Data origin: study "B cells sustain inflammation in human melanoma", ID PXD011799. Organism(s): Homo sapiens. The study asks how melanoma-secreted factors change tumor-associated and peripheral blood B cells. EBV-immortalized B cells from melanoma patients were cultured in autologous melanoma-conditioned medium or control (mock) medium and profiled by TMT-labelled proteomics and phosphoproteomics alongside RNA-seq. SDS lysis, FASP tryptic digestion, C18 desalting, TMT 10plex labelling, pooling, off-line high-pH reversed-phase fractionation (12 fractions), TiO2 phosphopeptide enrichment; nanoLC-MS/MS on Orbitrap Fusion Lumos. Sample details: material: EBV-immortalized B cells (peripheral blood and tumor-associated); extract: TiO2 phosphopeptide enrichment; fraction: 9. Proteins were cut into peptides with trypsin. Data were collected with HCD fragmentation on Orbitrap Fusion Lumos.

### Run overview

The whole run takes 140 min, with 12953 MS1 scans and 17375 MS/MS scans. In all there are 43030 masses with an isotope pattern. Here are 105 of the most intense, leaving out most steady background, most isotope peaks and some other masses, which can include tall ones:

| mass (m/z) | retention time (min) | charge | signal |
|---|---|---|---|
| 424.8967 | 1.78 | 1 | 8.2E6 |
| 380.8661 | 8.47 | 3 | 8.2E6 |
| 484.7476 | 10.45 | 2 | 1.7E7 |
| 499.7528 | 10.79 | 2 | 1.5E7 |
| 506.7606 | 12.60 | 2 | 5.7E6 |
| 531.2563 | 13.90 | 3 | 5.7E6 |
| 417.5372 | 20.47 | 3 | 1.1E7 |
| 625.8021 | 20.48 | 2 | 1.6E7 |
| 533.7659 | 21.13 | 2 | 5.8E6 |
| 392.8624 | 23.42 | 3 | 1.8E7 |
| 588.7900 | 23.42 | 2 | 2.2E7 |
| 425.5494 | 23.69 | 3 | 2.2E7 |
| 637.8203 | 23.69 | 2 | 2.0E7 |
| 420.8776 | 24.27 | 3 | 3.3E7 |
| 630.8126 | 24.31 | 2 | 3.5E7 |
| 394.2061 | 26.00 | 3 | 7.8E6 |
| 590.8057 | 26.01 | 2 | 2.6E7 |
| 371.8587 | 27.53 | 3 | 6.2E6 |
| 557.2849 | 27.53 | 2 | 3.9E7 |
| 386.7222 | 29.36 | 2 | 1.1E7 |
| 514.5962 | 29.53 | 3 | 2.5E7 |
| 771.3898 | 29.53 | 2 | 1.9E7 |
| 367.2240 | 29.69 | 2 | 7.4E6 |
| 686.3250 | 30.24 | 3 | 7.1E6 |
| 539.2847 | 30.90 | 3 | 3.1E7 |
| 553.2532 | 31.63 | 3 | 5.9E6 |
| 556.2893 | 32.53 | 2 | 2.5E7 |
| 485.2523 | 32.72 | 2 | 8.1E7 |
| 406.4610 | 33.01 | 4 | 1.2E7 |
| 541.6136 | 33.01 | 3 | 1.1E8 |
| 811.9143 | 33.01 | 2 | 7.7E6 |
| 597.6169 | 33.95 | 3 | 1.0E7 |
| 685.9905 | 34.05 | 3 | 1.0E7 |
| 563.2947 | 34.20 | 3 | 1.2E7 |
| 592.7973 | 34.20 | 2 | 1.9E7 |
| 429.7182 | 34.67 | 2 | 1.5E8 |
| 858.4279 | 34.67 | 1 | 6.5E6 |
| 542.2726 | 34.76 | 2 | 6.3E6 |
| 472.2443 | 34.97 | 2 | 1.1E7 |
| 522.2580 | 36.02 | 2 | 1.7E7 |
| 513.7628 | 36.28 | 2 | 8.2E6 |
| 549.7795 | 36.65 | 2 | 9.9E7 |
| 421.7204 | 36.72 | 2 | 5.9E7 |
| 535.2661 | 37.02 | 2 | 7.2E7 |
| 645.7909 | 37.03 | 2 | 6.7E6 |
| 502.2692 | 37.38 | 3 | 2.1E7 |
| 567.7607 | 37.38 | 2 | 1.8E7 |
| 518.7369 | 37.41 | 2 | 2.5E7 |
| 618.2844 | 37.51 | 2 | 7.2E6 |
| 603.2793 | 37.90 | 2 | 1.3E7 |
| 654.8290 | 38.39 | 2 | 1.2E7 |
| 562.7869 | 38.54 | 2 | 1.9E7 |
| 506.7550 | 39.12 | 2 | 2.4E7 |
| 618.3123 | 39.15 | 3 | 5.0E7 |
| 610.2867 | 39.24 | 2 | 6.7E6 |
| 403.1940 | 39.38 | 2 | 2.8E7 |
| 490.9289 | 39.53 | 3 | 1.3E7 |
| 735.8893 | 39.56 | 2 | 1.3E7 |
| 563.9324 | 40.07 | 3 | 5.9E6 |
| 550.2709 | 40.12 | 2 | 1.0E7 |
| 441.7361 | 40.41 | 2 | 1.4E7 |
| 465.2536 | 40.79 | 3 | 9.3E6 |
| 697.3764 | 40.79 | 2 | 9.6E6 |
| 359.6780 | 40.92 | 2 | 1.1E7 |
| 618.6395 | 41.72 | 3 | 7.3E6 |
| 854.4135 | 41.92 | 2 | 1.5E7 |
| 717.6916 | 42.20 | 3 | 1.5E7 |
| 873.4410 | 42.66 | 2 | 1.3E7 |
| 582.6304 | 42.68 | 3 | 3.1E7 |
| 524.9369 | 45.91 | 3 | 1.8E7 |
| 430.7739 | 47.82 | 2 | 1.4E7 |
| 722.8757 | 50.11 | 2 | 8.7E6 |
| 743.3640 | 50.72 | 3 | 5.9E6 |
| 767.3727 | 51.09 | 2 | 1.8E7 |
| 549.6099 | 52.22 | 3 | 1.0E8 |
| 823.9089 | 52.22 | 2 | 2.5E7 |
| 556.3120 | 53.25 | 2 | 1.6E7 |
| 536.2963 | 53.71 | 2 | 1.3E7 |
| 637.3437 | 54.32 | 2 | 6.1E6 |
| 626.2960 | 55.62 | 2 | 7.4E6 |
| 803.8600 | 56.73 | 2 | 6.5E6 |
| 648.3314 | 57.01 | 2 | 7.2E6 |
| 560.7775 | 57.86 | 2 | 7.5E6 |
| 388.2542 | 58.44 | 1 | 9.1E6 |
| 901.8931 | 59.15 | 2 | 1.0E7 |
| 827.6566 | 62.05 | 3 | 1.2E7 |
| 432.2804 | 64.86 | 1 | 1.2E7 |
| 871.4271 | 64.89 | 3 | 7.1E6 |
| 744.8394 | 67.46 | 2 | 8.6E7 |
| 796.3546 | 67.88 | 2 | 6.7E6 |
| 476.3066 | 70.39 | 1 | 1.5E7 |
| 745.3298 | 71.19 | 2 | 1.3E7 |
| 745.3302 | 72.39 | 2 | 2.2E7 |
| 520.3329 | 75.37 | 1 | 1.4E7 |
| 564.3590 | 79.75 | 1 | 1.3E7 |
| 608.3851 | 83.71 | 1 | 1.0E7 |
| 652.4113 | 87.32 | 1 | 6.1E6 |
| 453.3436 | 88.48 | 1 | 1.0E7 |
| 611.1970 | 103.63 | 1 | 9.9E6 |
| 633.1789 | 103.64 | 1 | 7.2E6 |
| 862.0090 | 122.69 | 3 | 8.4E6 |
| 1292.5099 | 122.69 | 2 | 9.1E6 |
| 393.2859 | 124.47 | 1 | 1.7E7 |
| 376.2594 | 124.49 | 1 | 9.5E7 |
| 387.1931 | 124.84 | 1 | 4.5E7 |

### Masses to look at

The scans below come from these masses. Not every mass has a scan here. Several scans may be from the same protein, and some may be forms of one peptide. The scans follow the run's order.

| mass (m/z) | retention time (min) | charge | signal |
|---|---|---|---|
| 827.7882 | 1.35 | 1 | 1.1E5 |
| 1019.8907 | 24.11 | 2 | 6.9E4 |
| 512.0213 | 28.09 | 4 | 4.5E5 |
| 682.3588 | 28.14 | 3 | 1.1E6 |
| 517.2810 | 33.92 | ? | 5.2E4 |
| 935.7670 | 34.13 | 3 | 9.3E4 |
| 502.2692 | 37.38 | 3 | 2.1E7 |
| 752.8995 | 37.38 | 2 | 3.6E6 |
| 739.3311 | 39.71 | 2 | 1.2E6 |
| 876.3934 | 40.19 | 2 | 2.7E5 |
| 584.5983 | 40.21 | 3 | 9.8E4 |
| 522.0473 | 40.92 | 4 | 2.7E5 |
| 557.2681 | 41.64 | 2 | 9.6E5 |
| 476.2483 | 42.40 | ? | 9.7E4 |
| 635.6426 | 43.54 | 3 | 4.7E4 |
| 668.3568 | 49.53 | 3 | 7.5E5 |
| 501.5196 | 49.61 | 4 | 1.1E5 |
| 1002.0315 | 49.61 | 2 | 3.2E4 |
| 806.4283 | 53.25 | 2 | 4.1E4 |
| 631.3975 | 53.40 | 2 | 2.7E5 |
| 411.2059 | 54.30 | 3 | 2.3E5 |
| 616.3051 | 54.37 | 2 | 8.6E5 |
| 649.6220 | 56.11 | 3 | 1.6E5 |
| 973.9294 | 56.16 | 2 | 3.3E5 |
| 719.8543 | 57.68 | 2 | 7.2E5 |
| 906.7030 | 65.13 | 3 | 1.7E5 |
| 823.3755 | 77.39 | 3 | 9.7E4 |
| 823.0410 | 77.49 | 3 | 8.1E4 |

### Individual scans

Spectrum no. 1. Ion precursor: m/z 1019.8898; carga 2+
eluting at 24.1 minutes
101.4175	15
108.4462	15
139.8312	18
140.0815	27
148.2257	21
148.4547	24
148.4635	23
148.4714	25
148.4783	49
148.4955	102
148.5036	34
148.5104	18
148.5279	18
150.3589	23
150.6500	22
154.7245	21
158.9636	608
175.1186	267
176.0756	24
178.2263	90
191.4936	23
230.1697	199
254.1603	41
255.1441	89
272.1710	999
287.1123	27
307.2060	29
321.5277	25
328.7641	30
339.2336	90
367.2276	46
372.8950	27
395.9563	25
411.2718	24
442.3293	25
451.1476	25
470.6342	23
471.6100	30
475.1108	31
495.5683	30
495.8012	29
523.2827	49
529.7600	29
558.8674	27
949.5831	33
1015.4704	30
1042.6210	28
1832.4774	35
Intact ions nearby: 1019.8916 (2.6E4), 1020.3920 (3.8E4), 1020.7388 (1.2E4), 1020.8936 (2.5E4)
Labelled peaks:
y1 175.12
whole tag 230.17
y2-H2O 254.16
y2-NH3 255.14
y2 272.17
a1 339.23
b1 367.23
b3-H3PO4 523.28
Peptide: (tmt)-HSS(ph)PHQS(ph)EDEEDPR, likely, 75% or (tmt)-HS(ph)SPHQS(ph)EDEEDPR, unlikely, 15%
Same sequence; the site is what is uncertain.
Protein: Glycogen [starch] synthase, muscle (GYS1, P13807)

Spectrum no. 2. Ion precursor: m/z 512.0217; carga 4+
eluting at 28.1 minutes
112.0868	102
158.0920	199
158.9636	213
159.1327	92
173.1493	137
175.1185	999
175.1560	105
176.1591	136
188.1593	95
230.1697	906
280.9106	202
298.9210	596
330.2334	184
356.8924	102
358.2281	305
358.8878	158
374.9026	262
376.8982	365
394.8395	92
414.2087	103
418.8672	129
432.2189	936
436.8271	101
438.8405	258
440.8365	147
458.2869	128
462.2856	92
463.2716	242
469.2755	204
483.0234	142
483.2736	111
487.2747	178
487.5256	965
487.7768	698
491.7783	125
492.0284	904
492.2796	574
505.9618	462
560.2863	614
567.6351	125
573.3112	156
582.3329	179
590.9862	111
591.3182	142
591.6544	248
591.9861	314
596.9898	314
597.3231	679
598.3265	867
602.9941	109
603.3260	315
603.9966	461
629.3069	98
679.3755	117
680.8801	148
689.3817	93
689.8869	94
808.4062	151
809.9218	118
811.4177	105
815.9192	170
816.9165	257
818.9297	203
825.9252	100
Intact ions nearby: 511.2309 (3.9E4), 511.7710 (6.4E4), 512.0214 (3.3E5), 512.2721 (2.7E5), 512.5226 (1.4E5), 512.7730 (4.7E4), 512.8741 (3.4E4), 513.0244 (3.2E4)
Labelled peaks:
imm(R-NH3) 112.09
y1-NH3 158.09
y1 175.12
whole tag 230.17
a1 330.23
b1 358.23
y3-H2O 414.21
y3 432.22
p-H3PO4^4 487.53
p-H3PO4^4 M+1 487.78
b3 560.29
b4-H3PO4 629.31
Peptide: (tmt)-QSDS(ph)K(tmt)GK(tmt)DQER, likely, 80% or (tmt)-QS(ph)DSK(tmt)GK(tmt)DQER, unlikely, 15%
Same sequence; the site is what is uncertain.
Protein: Peptidyl-prolyl cis-trans isomerase G (PPIG, Q13427)

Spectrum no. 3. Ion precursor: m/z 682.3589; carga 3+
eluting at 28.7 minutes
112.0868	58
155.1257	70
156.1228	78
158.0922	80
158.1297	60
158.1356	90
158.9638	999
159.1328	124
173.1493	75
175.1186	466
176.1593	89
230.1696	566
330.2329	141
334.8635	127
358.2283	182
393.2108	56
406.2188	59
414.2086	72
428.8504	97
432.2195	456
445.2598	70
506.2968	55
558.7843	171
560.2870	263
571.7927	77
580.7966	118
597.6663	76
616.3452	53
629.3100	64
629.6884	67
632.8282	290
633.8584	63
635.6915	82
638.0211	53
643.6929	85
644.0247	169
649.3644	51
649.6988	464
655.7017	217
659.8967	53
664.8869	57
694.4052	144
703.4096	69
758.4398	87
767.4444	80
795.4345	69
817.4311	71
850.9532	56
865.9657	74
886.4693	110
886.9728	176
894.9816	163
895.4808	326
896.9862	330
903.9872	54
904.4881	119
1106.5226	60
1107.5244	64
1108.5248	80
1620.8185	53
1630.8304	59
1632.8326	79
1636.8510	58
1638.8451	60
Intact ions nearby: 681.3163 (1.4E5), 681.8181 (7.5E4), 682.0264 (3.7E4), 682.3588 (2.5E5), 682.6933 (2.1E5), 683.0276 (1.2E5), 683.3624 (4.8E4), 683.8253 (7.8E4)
Labelled peaks:
imm(R-NH3) 112.09
y1-NH3 158.09
y1 175.12
whole tag 230.17
a1 330.23
b1 358.23
y3-H2O 414.21
y3 432.22
b2 445.26
b3 560.29
b4-H3PO4 629.31
p-H3PO4^3 649.70
y7^2 659.90
y8-H3PO4^2 694.41
b8-H3PO4^2 758.44
y10-H3PO4^2 795.43
Peptide: (tmt)-QSDS(ph)K(tmt)GK(tmt)DQER, confident, 99%
Protein: Peptidyl-prolyl cis-trans isomerase G (PPIG, Q13427)

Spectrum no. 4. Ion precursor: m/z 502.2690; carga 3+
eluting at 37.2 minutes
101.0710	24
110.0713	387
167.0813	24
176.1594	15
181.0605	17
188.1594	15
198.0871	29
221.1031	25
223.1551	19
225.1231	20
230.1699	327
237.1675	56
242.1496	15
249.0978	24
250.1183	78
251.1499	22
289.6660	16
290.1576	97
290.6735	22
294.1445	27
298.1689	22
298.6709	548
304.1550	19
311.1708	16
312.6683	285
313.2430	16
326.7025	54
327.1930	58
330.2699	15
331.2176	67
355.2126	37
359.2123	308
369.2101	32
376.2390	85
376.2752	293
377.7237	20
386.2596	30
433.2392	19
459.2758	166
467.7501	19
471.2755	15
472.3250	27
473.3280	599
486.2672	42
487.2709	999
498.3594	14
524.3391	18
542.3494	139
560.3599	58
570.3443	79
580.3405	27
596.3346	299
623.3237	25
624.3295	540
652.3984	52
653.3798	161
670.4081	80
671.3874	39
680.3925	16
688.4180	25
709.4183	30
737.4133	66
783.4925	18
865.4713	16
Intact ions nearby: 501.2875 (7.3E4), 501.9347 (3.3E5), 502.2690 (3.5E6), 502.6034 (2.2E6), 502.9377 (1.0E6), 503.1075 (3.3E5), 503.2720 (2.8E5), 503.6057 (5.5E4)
Labelled peaks:
imm(Q) 101.07
imm(H) 110.07
int. HL-CO 223.16
whole tag 230.17
y2^2 237.17
int. LQ 242.15
int. HL 251.15
b3-NH3^2 304.16
b3^2 312.67
a1 331.22
b1 359.21
b4^2 369.21
y1 376.28
b5^2 433.24
a2 459.28
b6-H3PO4^2 467.75
y2 473.33
b2 487.27
y3-H3PO4 542.35
a3 596.33
b3 624.33
y4-H3PO4 670.41
a4 709.42
b4 737.41
y5-H3PO4 783.49
b5 865.47
Peptide: (tmt)-EQHLQS(ph)PK(tmt), confident, 99%
Protein: Semaphorin-4A (SEMA4A, Q9H3S1)

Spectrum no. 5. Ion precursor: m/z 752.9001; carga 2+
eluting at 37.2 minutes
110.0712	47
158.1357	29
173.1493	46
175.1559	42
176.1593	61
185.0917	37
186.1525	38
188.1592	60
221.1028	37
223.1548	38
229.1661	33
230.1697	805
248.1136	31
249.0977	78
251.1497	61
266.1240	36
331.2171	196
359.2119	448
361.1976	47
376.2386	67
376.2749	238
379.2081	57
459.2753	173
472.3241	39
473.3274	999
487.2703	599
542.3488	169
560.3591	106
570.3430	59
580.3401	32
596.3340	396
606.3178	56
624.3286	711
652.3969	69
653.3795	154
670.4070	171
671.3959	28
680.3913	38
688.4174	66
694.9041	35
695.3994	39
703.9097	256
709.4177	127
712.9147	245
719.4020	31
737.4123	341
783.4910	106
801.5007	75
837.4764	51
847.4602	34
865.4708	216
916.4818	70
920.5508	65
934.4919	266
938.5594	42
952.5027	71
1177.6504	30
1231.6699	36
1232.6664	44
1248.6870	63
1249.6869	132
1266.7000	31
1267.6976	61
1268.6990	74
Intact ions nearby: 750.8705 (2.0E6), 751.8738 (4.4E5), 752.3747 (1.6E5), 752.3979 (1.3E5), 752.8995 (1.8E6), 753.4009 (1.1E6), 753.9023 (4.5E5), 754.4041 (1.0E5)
Same neutral mass as scan 4, at another charge and at about the same time. The peaks in common include scan 4's b1, b2, b3, b4, b5, y1 and y2.
Labelled peaks:
imm(H) 110.07
int. HL-CO 223.15
whole tag 230.17
int. HL 251.15
int. QH 266.12
a1 331.22
b1 359.21
y1 376.27
int. QHL 379.21
a2 459.28
y2 473.33
b2 487.27
y3-H3PO4 542.35
a3 596.33
b3-H2O 606.32
b3 624.33
y4-H3PO4 670.41
p-H3PO4^2 703.91
a4 709.42
b4-H2O 719.40
b4 737.41
y5-H3PO4 783.49
a5 837.48
b5-H2O 847.46
b5 865.47
y6-H3PO4 920.55
b6-H3PO4 934.49
Peptide: (tmt)-EQHLQS(ph)PK(tmt), confident, 99%
Protein: Semaphorin-4A (SEMA4A, Q9H3S1)

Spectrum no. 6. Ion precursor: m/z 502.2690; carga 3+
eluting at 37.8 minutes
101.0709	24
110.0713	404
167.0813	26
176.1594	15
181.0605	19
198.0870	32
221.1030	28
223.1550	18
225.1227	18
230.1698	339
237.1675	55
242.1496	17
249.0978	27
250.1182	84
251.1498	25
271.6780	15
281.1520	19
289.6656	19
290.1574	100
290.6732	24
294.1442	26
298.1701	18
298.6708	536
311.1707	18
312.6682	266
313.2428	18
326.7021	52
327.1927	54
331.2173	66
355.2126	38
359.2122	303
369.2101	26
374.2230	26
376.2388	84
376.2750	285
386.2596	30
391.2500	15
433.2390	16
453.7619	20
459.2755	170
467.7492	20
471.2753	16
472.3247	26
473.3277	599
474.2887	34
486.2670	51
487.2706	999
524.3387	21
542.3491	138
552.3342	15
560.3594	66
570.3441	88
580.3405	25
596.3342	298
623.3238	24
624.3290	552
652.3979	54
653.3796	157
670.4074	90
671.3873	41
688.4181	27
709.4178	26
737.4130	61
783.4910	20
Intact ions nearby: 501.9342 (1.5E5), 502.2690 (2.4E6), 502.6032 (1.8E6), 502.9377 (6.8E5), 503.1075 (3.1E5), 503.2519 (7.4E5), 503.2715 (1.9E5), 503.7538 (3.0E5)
Same precursor as scan 4. Shared peaks include scan 4's b3, b3^2, b4, b4^2, b5^2, y1, y2 and y2^2.
Labelled peaks:
imm(Q) 101.07
imm(H) 110.07
int. HL-CO 223.16
whole tag 230.17
y2^2 237.17
int. LQ 242.15
int. HL 251.15
y3-H3PO4^2 271.68
b3^2 312.67
a1 331.22
b1 359.21
b4^2 369.21
y1 376.28
b5^2 433.24
a2 459.28
b6-H3PO4^2 467.75
y2 473.33
b2 487.27
y3-H3PO4 542.35
a3 596.33
b3 624.33
y4-H3PO4 670.41
a4 709.42
b4 737.41
y5-H3PO4 783.49
Peptide: (tmt)-EQHLQS(ph)PK(tmt), confident, 99%
Protein: Semaphorin-4A (SEMA4A, Q9H3S1)

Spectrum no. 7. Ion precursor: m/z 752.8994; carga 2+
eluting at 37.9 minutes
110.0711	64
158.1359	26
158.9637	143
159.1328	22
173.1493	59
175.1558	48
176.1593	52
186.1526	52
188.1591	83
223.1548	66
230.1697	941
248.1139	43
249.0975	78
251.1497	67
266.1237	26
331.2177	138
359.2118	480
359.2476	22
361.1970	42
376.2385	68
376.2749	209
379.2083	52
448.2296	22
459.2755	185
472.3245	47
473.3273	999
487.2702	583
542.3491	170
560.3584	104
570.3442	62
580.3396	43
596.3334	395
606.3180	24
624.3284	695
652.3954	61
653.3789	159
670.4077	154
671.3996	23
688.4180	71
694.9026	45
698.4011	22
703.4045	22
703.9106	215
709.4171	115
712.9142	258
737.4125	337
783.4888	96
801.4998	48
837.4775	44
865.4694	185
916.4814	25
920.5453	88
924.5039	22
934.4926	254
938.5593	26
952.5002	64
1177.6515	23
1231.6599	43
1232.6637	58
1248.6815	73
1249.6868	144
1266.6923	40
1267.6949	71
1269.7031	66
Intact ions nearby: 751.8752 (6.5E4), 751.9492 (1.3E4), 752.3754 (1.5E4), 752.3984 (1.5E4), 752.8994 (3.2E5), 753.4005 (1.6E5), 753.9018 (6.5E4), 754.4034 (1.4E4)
Same neutral mass as scan 4, at another charge. Shared peaks include that scan's b1, b2, b3, b4, b5, y1 and y2.
Labelled peaks:
imm(H) 110.07
int. HL-CO 223.15
whole tag 230.17
int. HL 251.15
int. QH 266.12
a1 331.22
b1 359.21
y1-NH3 359.25
y1 376.27
int. QHL 379.21
a2 459.28
y2 473.33
b2 487.27
y3-H3PO4 542.35
a3 596.33
b3-H2O 606.32
b3 624.33
y4-H3PO4 670.41
p-H3PO4^2 703.91
a4 709.42
b4 737.41
y5-H3PO4 783.49
a5 837.48
b5 865.47
y6-H3PO4 920.55
b6-H3PO4 934.49
Peptide: (tmt)-EQHLQS(ph)PK(tmt), confident, 99%
Protein: Semaphorin-4A (SEMA4A, Q9H3S1)

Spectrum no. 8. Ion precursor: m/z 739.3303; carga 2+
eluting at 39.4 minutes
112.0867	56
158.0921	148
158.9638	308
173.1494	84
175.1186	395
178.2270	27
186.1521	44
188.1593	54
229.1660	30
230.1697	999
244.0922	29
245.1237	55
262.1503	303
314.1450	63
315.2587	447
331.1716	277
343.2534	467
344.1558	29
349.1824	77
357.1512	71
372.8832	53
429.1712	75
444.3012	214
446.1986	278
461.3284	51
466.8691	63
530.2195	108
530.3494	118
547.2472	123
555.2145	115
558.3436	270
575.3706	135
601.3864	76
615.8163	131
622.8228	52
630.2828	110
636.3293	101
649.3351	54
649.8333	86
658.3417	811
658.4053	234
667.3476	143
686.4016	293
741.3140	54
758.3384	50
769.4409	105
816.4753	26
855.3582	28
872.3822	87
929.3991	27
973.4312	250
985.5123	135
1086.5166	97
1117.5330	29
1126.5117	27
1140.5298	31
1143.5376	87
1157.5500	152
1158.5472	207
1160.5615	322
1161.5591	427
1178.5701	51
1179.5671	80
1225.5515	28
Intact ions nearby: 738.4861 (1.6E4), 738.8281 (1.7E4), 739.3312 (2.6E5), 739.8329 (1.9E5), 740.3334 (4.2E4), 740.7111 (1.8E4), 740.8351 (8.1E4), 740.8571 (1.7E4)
Labelled peaks:
imm(R-NH3) 112.09
y1-NH3 158.09
y1 175.12
whole tag 230.17
y2-NH3 245.12
y2 262.15
a1 315.26
y3-H3PO4 331.17
b1 343.25
int. TNQ 344.16
b2 444.30
y4-H3PO4 446.20
a3 530.35
y5-H3PO4 547.25
b3 558.34
a4 658.41
b4 686.40
b5-CH4SO 769.44
b7-CH4SO 985.51
Peptide: (tmt)-ITNQM(ox)TDS(ph)SR, likely, 80% or (tmt)-ITNQM(ox)T(ph)DSSR, unlikely, 15%
Same sequence; the site is what is uncertain.
Protein: Disheveled-associated activator of morphogenesis 1 (DAAM1, Q9Y4D1)

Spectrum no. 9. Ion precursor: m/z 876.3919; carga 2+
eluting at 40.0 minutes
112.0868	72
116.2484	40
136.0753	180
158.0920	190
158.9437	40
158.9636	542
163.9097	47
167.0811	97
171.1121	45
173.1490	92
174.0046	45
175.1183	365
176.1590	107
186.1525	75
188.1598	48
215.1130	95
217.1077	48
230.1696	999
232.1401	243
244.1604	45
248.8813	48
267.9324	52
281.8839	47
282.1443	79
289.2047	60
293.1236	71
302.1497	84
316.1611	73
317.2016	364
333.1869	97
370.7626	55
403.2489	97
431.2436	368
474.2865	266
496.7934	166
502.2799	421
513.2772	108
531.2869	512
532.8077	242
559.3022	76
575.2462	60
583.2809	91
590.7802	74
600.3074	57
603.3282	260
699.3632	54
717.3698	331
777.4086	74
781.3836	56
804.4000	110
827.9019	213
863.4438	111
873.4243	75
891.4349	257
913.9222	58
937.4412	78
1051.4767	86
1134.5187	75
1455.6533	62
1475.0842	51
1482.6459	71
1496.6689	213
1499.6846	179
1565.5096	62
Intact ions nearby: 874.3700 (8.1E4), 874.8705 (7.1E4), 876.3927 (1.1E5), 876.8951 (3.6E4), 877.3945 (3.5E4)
Labelled peaks:
imm(R-NH3) 112.09
imm(Y) 136.08
y1-NH3 158.09
y1 175.12
y2-NH3 215.11
whole tag 230.17
y2 232.14
a1 289.20
y3-NH3 316.16
b1 317.20
y3 333.19
a2 403.25
b2 431.24
a3 474.29
b3 502.28
y5-H2O 513.28
y5 531.29
y6-H3PO4 600.31
b4 603.33
b5-H2O 699.36
b5 717.37
b6 804.40
a7 863.44
b7-H2O 873.42
b7 891.43
y9-H3PO4 937.44
y10-H3PO4 1051.48
Peptide: (tmt)-SNATNSSYS(ph)PTTGR, confident, 98%
Protein: Rho guanine nucleotide exchange factor TIAM1 (TIAM1, Q13009)

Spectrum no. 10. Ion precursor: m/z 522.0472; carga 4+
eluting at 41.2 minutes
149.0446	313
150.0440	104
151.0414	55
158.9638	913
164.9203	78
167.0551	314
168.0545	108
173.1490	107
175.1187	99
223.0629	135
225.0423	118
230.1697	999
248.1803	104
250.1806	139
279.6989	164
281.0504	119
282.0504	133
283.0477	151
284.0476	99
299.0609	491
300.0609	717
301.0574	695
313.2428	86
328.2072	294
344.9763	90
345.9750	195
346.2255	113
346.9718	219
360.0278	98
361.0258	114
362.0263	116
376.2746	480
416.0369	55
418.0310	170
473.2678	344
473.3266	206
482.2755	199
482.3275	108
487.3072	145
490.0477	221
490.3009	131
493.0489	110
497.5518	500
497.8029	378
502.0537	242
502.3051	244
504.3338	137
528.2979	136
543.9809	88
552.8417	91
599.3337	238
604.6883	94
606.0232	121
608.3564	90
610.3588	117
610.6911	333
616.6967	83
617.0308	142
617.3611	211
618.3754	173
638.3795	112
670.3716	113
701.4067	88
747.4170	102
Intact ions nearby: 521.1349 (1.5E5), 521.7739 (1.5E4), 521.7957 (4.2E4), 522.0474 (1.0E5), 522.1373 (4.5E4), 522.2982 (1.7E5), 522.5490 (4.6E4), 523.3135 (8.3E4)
Labelled peaks:
whole tag 230.17
b2^2 250.18
b4-H3PO4^2 328.21
y1 376.27
b2-NH3 482.33
y2-NH3 487.31
p-H3PO4^4 497.55
p-H3PO4^4 M+1 497.80
y2 504.33
y5^2 552.84
y6-H2O^2 608.36
y6^2 617.36
y3 618.38
y8-H3PO4^2 701.41
y4 747.42
Peptide: (tmt)-IRSS(ph)VEK(tmt)ENQK(tmt), likely, 65% or (tmt)-IRS(ph)SVEK(tmt)ENQK(tmt), unlikely, 30%
Same sequence; the site is what is uncertain.
Protein: Peptidyl-prolyl cis-trans isomerase G (PPIG, Q13427)

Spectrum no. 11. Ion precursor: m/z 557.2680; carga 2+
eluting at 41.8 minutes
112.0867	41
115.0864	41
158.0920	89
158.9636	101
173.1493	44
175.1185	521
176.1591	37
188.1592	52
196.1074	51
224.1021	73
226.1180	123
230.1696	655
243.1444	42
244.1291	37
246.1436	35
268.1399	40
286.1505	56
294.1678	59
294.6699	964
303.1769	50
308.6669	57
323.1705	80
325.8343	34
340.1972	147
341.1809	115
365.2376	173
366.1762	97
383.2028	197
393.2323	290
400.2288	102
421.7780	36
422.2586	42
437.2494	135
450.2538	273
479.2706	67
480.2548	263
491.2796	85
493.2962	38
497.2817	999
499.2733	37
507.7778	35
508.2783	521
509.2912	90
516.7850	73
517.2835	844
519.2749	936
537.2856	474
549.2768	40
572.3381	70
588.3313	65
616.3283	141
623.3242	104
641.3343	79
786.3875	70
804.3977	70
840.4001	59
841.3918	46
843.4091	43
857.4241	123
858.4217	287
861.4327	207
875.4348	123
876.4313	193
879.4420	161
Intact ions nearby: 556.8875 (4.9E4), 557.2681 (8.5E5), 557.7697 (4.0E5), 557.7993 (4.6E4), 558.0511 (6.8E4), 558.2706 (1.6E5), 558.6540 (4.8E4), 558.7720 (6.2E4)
Labelled peaks:
imm(R-NH3) 112.09
y1-NH3 158.09
y1 175.12
int. PQ 226.12
whole tag 230.17
y2-NH3 286.15
y2 303.18
int. PPQ 323.17
a1 365.24
y3-NH3 383.20
b1 393.23
y3 400.23
a2 422.26
b2 450.25
y4-H2O 479.27
y4-NH3 480.25
y4 497.28
p-H3PO4^2 508.28
b3-H3PO4 519.27
b4-H3PO4 616.33
y6-H3PO4 623.32
Peptide: (tmt)-YGS(ph)PPQR, confident, 99%
Protein: Protein CASC3 (CASC3, O15234)

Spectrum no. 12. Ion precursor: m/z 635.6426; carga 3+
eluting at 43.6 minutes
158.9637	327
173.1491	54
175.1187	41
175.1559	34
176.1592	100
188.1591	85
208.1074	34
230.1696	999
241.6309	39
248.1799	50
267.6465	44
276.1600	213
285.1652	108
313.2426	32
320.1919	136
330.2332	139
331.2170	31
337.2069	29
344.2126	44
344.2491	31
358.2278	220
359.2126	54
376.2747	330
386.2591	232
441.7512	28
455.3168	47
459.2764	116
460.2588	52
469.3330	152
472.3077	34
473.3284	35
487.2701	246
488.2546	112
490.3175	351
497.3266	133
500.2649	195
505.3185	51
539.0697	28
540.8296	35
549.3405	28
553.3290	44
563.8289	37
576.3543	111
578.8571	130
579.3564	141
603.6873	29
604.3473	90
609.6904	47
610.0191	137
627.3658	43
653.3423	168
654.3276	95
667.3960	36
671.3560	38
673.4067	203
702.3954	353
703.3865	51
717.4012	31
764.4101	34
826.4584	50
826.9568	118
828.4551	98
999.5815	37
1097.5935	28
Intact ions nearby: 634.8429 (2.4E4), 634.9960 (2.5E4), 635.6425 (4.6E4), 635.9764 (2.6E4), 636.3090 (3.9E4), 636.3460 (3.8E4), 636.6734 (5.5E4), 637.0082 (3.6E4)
Labelled peaks: none
Peptide: no confident match

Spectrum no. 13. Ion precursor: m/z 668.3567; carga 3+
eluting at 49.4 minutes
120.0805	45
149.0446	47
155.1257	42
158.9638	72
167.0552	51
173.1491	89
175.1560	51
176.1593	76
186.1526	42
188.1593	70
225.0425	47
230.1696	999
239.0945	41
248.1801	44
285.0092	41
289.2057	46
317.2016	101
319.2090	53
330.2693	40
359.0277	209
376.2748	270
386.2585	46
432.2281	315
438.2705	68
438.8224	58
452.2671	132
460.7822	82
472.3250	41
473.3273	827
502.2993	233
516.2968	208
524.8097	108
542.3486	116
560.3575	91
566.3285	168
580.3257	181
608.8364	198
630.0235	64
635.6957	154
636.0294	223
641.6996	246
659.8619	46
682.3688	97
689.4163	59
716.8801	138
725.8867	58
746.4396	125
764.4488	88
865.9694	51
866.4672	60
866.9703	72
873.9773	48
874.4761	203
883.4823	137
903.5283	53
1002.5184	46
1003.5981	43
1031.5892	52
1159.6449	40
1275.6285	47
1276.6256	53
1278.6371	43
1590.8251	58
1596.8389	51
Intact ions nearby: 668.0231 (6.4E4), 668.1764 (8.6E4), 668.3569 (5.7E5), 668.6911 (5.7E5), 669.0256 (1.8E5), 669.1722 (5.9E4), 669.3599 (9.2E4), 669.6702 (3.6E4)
Labelled peaks:
imm(F) 120.08
whole tag 230.17
a1 289.21
b1 317.20
y1 376.27
b2 432.23
b4^2 452.27
y2 473.33
b5^2 516.30
y3-H3PO4 542.35
b6^2 580.33
b7^2 608.84
p-H3PO4^3 635.70
p-H3PO4^3 M+1 636.03
b8^2 682.37
y4-H3PO4 689.42
b9-H3PO4^2 716.88
y5-H3PO4 746.44
b4 903.53
a5 1003.60
b5 1031.59
b6 1159.64
Peptide: (tmt)-SDK(tmt)NQQGFS(ph)PK(tmt), confident, 99%
Protein: Kinesin-like protein KIF15 (KIF15, Q9NS87)

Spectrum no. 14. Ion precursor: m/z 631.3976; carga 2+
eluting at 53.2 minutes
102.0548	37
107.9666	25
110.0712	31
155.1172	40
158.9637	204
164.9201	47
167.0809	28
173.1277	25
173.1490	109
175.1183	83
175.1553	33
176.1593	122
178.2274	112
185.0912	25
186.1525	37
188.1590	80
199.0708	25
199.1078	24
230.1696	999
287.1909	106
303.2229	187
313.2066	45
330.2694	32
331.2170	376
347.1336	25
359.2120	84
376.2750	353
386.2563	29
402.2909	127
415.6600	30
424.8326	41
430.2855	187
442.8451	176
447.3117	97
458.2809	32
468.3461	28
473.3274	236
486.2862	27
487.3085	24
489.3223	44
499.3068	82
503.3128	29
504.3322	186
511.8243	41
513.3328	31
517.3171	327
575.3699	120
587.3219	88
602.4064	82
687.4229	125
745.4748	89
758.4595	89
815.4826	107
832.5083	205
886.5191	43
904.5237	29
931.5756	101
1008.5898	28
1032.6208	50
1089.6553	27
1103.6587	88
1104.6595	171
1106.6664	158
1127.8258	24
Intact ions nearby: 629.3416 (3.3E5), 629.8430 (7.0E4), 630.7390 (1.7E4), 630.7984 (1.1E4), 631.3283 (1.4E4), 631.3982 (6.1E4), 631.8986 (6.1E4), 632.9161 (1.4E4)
Labelled peaks:
whole tag 230.17
a1 303.22
b1 331.22
y1 376.28
a2 402.29
b2 430.29
y2 447.31
y3-NH3 487.31
a3 489.32
b3-H2O 499.31
y3 504.33
b3 517.32
y4 575.37
b5 687.42
y6 745.47
b6 758.46
b7 815.48
y7 832.51
b8 886.52
y8 931.58
Peptide: (tmt)-TVSLGAGAK(tmt), confident, 99%
Protein: Nucleophosmin (NPM1, P06748)

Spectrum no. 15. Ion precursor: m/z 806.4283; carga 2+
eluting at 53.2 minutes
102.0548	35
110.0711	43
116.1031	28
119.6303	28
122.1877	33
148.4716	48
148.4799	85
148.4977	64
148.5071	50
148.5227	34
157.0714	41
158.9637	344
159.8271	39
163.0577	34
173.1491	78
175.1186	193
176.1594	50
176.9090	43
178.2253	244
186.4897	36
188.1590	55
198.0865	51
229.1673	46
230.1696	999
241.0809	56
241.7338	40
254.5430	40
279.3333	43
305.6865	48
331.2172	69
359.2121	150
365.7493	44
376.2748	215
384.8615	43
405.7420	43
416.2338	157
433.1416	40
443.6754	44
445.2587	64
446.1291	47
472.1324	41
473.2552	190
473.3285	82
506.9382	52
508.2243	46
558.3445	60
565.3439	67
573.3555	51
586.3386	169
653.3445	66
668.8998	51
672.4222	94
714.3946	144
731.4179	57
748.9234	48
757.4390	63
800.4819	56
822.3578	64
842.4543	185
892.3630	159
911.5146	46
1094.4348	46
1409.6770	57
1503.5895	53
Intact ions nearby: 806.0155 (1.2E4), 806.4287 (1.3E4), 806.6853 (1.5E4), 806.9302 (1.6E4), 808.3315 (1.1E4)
Labelled peaks:
imm(E) 102.05
whole tag 230.17
a1 331.22
b1 359.21
y1 376.27
a2 445.26
b2 473.26
a3 558.34
y3-H3PO4 573.36
b3 586.34
y4-H3PO4 672.42
b4 714.39
p-H3PO4^2 757.44
y5-H3PO4 800.48
b5 842.45
Peptide: (tmt)-ENIQQVS(ph)QK(tmt), confident, 99%
Protein: Oxidation resistance protein 1 (OXR1, Q8N573)

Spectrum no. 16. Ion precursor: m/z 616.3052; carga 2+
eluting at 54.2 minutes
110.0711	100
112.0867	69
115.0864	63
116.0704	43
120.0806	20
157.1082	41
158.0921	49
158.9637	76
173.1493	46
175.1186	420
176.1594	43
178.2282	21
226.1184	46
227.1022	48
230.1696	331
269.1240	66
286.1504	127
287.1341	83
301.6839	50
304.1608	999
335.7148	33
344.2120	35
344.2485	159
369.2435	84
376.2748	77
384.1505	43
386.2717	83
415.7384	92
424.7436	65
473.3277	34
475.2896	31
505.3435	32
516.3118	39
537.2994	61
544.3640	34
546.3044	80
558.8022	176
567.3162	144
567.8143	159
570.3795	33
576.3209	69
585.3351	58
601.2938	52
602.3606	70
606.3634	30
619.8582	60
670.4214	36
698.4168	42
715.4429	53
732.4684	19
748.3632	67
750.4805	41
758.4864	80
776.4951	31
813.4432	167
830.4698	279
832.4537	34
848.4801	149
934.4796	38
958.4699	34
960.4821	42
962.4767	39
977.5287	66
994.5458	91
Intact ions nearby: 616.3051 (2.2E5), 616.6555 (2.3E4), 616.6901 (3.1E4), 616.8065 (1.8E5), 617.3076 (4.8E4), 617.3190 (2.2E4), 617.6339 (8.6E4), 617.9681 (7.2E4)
Labelled peaks:
imm(R-NH3) 112.09
imm(F) 120.08
y1-H2O 157.11
y1-NH3 158.09
y1 175.12
whole tag 230.17
y2-H2O 286.15
y2-NH3 287.13
y2 304.16
b1 386.27
b5-H3PO4^2 415.74
a2 505.34
b2-NH3 516.31
p-H3PO4^2 567.32
p-H3PO4^2 M+1 567.81
y5-H3PO4 601.29
b3-H3PO4 602.36
b4-H3PO4 715.44
y6-H3PO4 748.36
b5-H3PO4 830.47
Peptide: (tmt)-RFS(ph)LDER, confident, 99%
Protein: Lysine-specific demethylase 3B (KDM3B, Q7LBC6)

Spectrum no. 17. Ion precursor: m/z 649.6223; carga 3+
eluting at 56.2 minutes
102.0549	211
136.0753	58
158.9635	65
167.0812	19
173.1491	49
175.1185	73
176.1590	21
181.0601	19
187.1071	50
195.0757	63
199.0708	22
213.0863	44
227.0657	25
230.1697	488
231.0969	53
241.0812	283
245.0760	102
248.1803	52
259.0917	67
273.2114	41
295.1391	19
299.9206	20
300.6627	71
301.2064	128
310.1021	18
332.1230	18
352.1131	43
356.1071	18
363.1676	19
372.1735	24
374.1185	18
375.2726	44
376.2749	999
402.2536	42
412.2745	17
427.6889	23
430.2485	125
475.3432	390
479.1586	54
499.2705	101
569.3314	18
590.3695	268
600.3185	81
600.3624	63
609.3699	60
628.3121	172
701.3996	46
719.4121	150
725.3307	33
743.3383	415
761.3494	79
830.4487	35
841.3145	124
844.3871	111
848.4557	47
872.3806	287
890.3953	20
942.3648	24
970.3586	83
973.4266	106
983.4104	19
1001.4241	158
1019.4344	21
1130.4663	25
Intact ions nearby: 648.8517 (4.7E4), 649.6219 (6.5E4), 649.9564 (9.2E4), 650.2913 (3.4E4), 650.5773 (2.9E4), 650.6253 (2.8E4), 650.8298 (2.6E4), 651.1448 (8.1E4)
Labelled peaks:
imm(E) 102.05
int. ED-H2O 227.07
whole tag 230.17
int. EE-CO 231.10
int. EE-H2O 241.08
int. ED 245.08
int. EE 259.09
a1 273.21
b1 301.21
int. EDE-H2O 356.11
int. EDE 374.12
y1 376.27
a2 402.25
b2 430.25
y2 475.34
b3-H3PO4 499.27
y3 590.37
b4-H3PO4 628.31
y4-H2O 701.40
y4 719.41
b5-H3PO4 743.34
y5-H2O 830.45
b5 841.31
y5 848.46
b6-H3PO4 872.38
a6 942.36
b6 970.36
b7-H3PO4 1001.42
b8-H3PO4 1130.47
Peptide: (tmt)-AES(ph)EDEEEEDVK(tmt), confident, 99%
Protein: Nucleophosmin (NPM1, P06748)

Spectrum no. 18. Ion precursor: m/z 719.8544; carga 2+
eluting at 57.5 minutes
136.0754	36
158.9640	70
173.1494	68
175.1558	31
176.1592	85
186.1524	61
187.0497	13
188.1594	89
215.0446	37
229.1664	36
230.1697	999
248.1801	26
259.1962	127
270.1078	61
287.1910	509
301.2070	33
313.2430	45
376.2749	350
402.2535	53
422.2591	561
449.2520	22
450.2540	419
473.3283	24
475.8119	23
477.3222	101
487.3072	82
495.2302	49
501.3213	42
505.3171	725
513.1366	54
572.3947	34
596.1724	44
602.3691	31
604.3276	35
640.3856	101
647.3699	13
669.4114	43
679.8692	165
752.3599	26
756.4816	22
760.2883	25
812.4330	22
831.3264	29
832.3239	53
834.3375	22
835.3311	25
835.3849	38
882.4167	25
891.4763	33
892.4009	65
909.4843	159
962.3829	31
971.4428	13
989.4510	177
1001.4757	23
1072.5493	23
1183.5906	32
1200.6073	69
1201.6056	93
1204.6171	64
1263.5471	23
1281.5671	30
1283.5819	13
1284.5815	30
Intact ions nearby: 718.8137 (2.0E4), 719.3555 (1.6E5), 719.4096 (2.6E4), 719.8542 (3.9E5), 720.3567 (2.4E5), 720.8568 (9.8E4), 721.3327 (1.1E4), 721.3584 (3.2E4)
Labelled peaks:
imm(Y) 136.08
whole tag 230.17
a1 259.20
int. PGD 270.11
b1 287.19
y1 376.27
a2 422.26
b2 450.25
y2 477.32
y6^2 495.23
int. PGDY(ph) 513.14
b4 604.33
y4 835.38
y5 892.40
b6 962.38
y6-H2O 971.44
y6 989.45
Peptide: (tmt)-GYPGDY(ph)TK(tmt), confident, 98%
Protein: Trifunctional purine biosynthetic protein adenosine-3 (GART, P22102)

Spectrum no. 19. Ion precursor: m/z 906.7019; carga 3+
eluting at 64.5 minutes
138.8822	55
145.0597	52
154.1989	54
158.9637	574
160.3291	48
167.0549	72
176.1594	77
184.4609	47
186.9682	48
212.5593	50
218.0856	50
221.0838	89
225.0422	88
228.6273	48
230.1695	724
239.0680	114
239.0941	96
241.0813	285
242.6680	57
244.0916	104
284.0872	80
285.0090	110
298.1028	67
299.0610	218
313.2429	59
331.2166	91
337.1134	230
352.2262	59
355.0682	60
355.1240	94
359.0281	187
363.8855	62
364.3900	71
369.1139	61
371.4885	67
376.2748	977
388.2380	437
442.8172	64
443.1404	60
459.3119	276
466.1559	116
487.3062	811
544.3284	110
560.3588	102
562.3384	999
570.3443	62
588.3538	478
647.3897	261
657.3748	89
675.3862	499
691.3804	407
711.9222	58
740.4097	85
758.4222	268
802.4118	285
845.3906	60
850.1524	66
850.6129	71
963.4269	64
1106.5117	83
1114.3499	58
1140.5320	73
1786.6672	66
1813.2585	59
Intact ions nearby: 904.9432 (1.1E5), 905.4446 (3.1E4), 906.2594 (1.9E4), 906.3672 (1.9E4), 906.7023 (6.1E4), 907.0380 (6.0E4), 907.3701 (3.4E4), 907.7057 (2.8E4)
Labelled peaks:
whole tag 230.17
int. DQ 244.09
b1 331.22
y1 376.27
b2 388.24
a3 459.31
b3 487.31
y3-H2O 544.33
a4 560.36
y3 562.34
b4-H2O 570.34
b4 588.35
a5 647.39
b5-H2O 657.37
b5 675.39
y4 691.38
b6-H2O 758.42
y5-NH3 802.41
y8 1106.51
Peptide: (tmt)-TGVTSTS(ph)DS(ph)EEEGDDQEGEK(tmt), unlikely, 35% or (tmt)-TGVTST(ph)SDS(ph)EEEGDDQEGEK(tmt), unlikely, 25% or (tmt)-TGVTST(ph)S(ph)DSEEEGDDQEGEK(tmt), unlikely, 25%
Same sequence; the site is what is uncertain.
Protein: PC4 and SFRS1-interacting protein (PSIP1, O75475)

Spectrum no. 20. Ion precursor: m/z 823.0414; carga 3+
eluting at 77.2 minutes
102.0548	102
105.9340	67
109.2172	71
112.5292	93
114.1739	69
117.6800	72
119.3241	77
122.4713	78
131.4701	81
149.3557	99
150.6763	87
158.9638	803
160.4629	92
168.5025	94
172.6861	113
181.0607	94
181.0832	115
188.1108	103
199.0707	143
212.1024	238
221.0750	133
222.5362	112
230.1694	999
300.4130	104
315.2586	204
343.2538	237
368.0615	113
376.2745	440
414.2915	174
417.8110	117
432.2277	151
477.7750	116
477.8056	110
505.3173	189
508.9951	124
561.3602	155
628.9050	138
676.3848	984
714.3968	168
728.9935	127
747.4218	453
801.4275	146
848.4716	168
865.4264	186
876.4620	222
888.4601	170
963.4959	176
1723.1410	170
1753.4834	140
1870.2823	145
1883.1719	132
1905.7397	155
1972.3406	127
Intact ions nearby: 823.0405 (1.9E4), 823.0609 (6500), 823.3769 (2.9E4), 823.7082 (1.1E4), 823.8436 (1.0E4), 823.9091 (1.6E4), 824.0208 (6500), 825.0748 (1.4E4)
Labelled peaks:
imm(E) 102.05
whole tag 230.17
a1 315.26
b1 343.25
y1 376.27
b2 414.29
y2 505.32
b3 561.36
b4 676.38
b5 747.42
a6 848.47
y6-H3PO4 865.43
b6 876.46
b7 963.50
Peptide: (tmt)-IAFDAESEPNNSSGS(ph)M(ox)EK(tmt), possible, 55% or (tmt)-IAFDAESEPNNSS(ph)GSM(ox)EK(tmt), possible, 40%
Same sequence; the site is what is uncertain.
Protein: Engulfment and cell motility protein 1 (ELMO1, Q92556)

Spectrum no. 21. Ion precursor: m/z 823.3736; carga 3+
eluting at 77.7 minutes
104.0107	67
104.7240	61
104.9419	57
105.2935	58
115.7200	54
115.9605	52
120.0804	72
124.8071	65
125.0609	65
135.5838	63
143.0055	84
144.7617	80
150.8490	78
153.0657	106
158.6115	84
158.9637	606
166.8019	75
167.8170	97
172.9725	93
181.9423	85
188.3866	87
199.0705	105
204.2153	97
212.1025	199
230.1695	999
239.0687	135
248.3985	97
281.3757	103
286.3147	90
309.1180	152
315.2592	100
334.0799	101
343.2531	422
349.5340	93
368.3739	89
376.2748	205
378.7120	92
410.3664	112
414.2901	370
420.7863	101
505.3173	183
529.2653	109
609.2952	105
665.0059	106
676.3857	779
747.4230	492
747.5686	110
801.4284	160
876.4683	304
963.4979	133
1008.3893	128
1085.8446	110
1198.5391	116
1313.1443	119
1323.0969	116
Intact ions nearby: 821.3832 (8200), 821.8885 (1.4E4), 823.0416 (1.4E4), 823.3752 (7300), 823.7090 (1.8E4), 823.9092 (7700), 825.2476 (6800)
Labelled peaks:
imm(F) 120.08
whole tag 230.17
a1 315.26
b1 343.25
y1 376.27
b2 414.29
y2 505.32
b4 676.39
b5 747.42
b6 876.47
b7 963.50
Peptide: (tmt)-IAFDAESEPNNSS(ph)GSM(ox)EK(tmt) with an M+1 precursor, unlikely, 35% or (tmt)-IAFDAESEPNNSSGS(ph)M(ox)EK(tmt) with an M+1 precursor, unlikely, 25% or (tmt)-IAFDAESEPNNS(ph)SGSM(ox)EK(tmt) with an M+1 precursor, unlikely, 20%
Same sequence; the site is what is uncertain.
Protein: Engulfment and cell motility protein 1 (ELMO1, Q92556), if the peptide is right

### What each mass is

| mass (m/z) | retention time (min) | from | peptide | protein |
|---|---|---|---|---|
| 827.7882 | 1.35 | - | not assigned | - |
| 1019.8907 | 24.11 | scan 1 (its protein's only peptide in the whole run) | (tmt)-HSS(ph)PHQS(ph)EDEEDPR (site uncertain) | GYS1 (rests on one peptide) |
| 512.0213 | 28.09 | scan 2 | (tmt)-QSDS(ph)K(tmt)GK(tmt)DQER (site uncertain) | PPIG |
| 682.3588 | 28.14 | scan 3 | (tmt)-QSDS(ph)K(tmt)GK(tmt)DQER | PPIG |
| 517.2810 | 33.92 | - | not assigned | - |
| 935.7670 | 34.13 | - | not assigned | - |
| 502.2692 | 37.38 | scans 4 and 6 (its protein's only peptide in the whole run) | (tmt)-EQHLQS(ph)PK(tmt) | SEMA4A (rests on one peptide) |
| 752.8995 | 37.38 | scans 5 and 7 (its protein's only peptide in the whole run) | (tmt)-EQHLQS(ph)PK(tmt) | SEMA4A (rests on one peptide) |
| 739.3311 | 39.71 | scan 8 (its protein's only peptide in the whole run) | (tmt)-ITNQM(ox)TDS(ph)SR (site uncertain) | DAAM1 (rests on one peptide) |
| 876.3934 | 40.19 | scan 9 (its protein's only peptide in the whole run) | (tmt)-SNATNSSYS(ph)PTTGR | TIAM1 (rests on one peptide) |
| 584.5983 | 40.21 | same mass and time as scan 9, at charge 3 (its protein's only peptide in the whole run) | (tmt)-SNATNSSYS(ph)PTTGR | TIAM1 (rests on one peptide) |
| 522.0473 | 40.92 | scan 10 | (tmt)-IRSS(ph)VEK(tmt)ENQK(tmt) (site uncertain) | PPIG |
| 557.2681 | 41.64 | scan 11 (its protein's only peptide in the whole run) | (tmt)-YGS(ph)PPQR | CASC3 (rests on one peptide) |
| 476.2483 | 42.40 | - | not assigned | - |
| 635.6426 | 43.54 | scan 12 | not assigned | - |
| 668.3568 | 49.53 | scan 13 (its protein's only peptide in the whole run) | (tmt)-SDK(tmt)NQQGFS(ph)PK(tmt) | KIF15 (rests on one peptide) |
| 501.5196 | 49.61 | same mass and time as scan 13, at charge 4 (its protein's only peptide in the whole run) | (tmt)-SDK(tmt)NQQGFS(ph)PK(tmt) | KIF15 (rests on one peptide) |
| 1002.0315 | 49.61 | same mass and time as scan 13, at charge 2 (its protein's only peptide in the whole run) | (tmt)-SDK(tmt)NQQGFS(ph)PK(tmt) | KIF15 (rests on one peptide) |
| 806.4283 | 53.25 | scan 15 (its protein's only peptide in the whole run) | (tmt)-ENIQQVS(ph)QK(tmt) | OXR1 (rests on one peptide) |
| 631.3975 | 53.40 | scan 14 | (tmt)-TVSLGAGAK(tmt) | NPM1 |
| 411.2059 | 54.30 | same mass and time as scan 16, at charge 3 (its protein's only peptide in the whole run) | (tmt)-RFS(ph)LDER | KDM3B (rests on one peptide) |
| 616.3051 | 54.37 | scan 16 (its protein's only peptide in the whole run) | (tmt)-RFS(ph)LDER | KDM3B (rests on one peptide) |
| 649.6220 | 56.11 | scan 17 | (tmt)-AES(ph)EDEEEEDVK(tmt) | NPM1 |
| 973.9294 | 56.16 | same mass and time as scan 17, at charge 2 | (tmt)-AES(ph)EDEEEEDVK(tmt) | NPM1 |
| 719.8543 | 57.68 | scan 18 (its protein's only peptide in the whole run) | (tmt)-GYPGDY(ph)TK(tmt) | GART (rests on one peptide) |
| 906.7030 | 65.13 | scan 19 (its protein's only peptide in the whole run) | (tmt)-TGVTSTS(ph)DS(ph)EEEGDDQEGEK(tmt) (site uncertain) | PSIP1 (rests on one peptide) |
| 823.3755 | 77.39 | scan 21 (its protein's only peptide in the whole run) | (tmt)-IAFDAESEPNNSS(ph)GSM(ox)EK(tmt) with an M+1 precursor (only a guess) | ELMO1, if the peptide is right (rests on one peptide) |
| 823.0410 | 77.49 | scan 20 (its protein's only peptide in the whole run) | (tmt)-IAFDAESEPNNSSGS(ph)M(ox)EK(tmt) (site uncertain) | ELMO1 (rests on one peptide) |

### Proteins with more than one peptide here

- Scans 2, 3 and 10: 2 peptides of Peptidyl-prolyl cis-trans isomerase G (PPIG, Q13427). These scans cover residues 503-513 and 714-724 of its 754 residues.
- Scans 14 and 17: 2 peptides of Nucleophosmin (NPM1, P06748). These scans cover residues 46-54 and 123-134 of its 294 residues.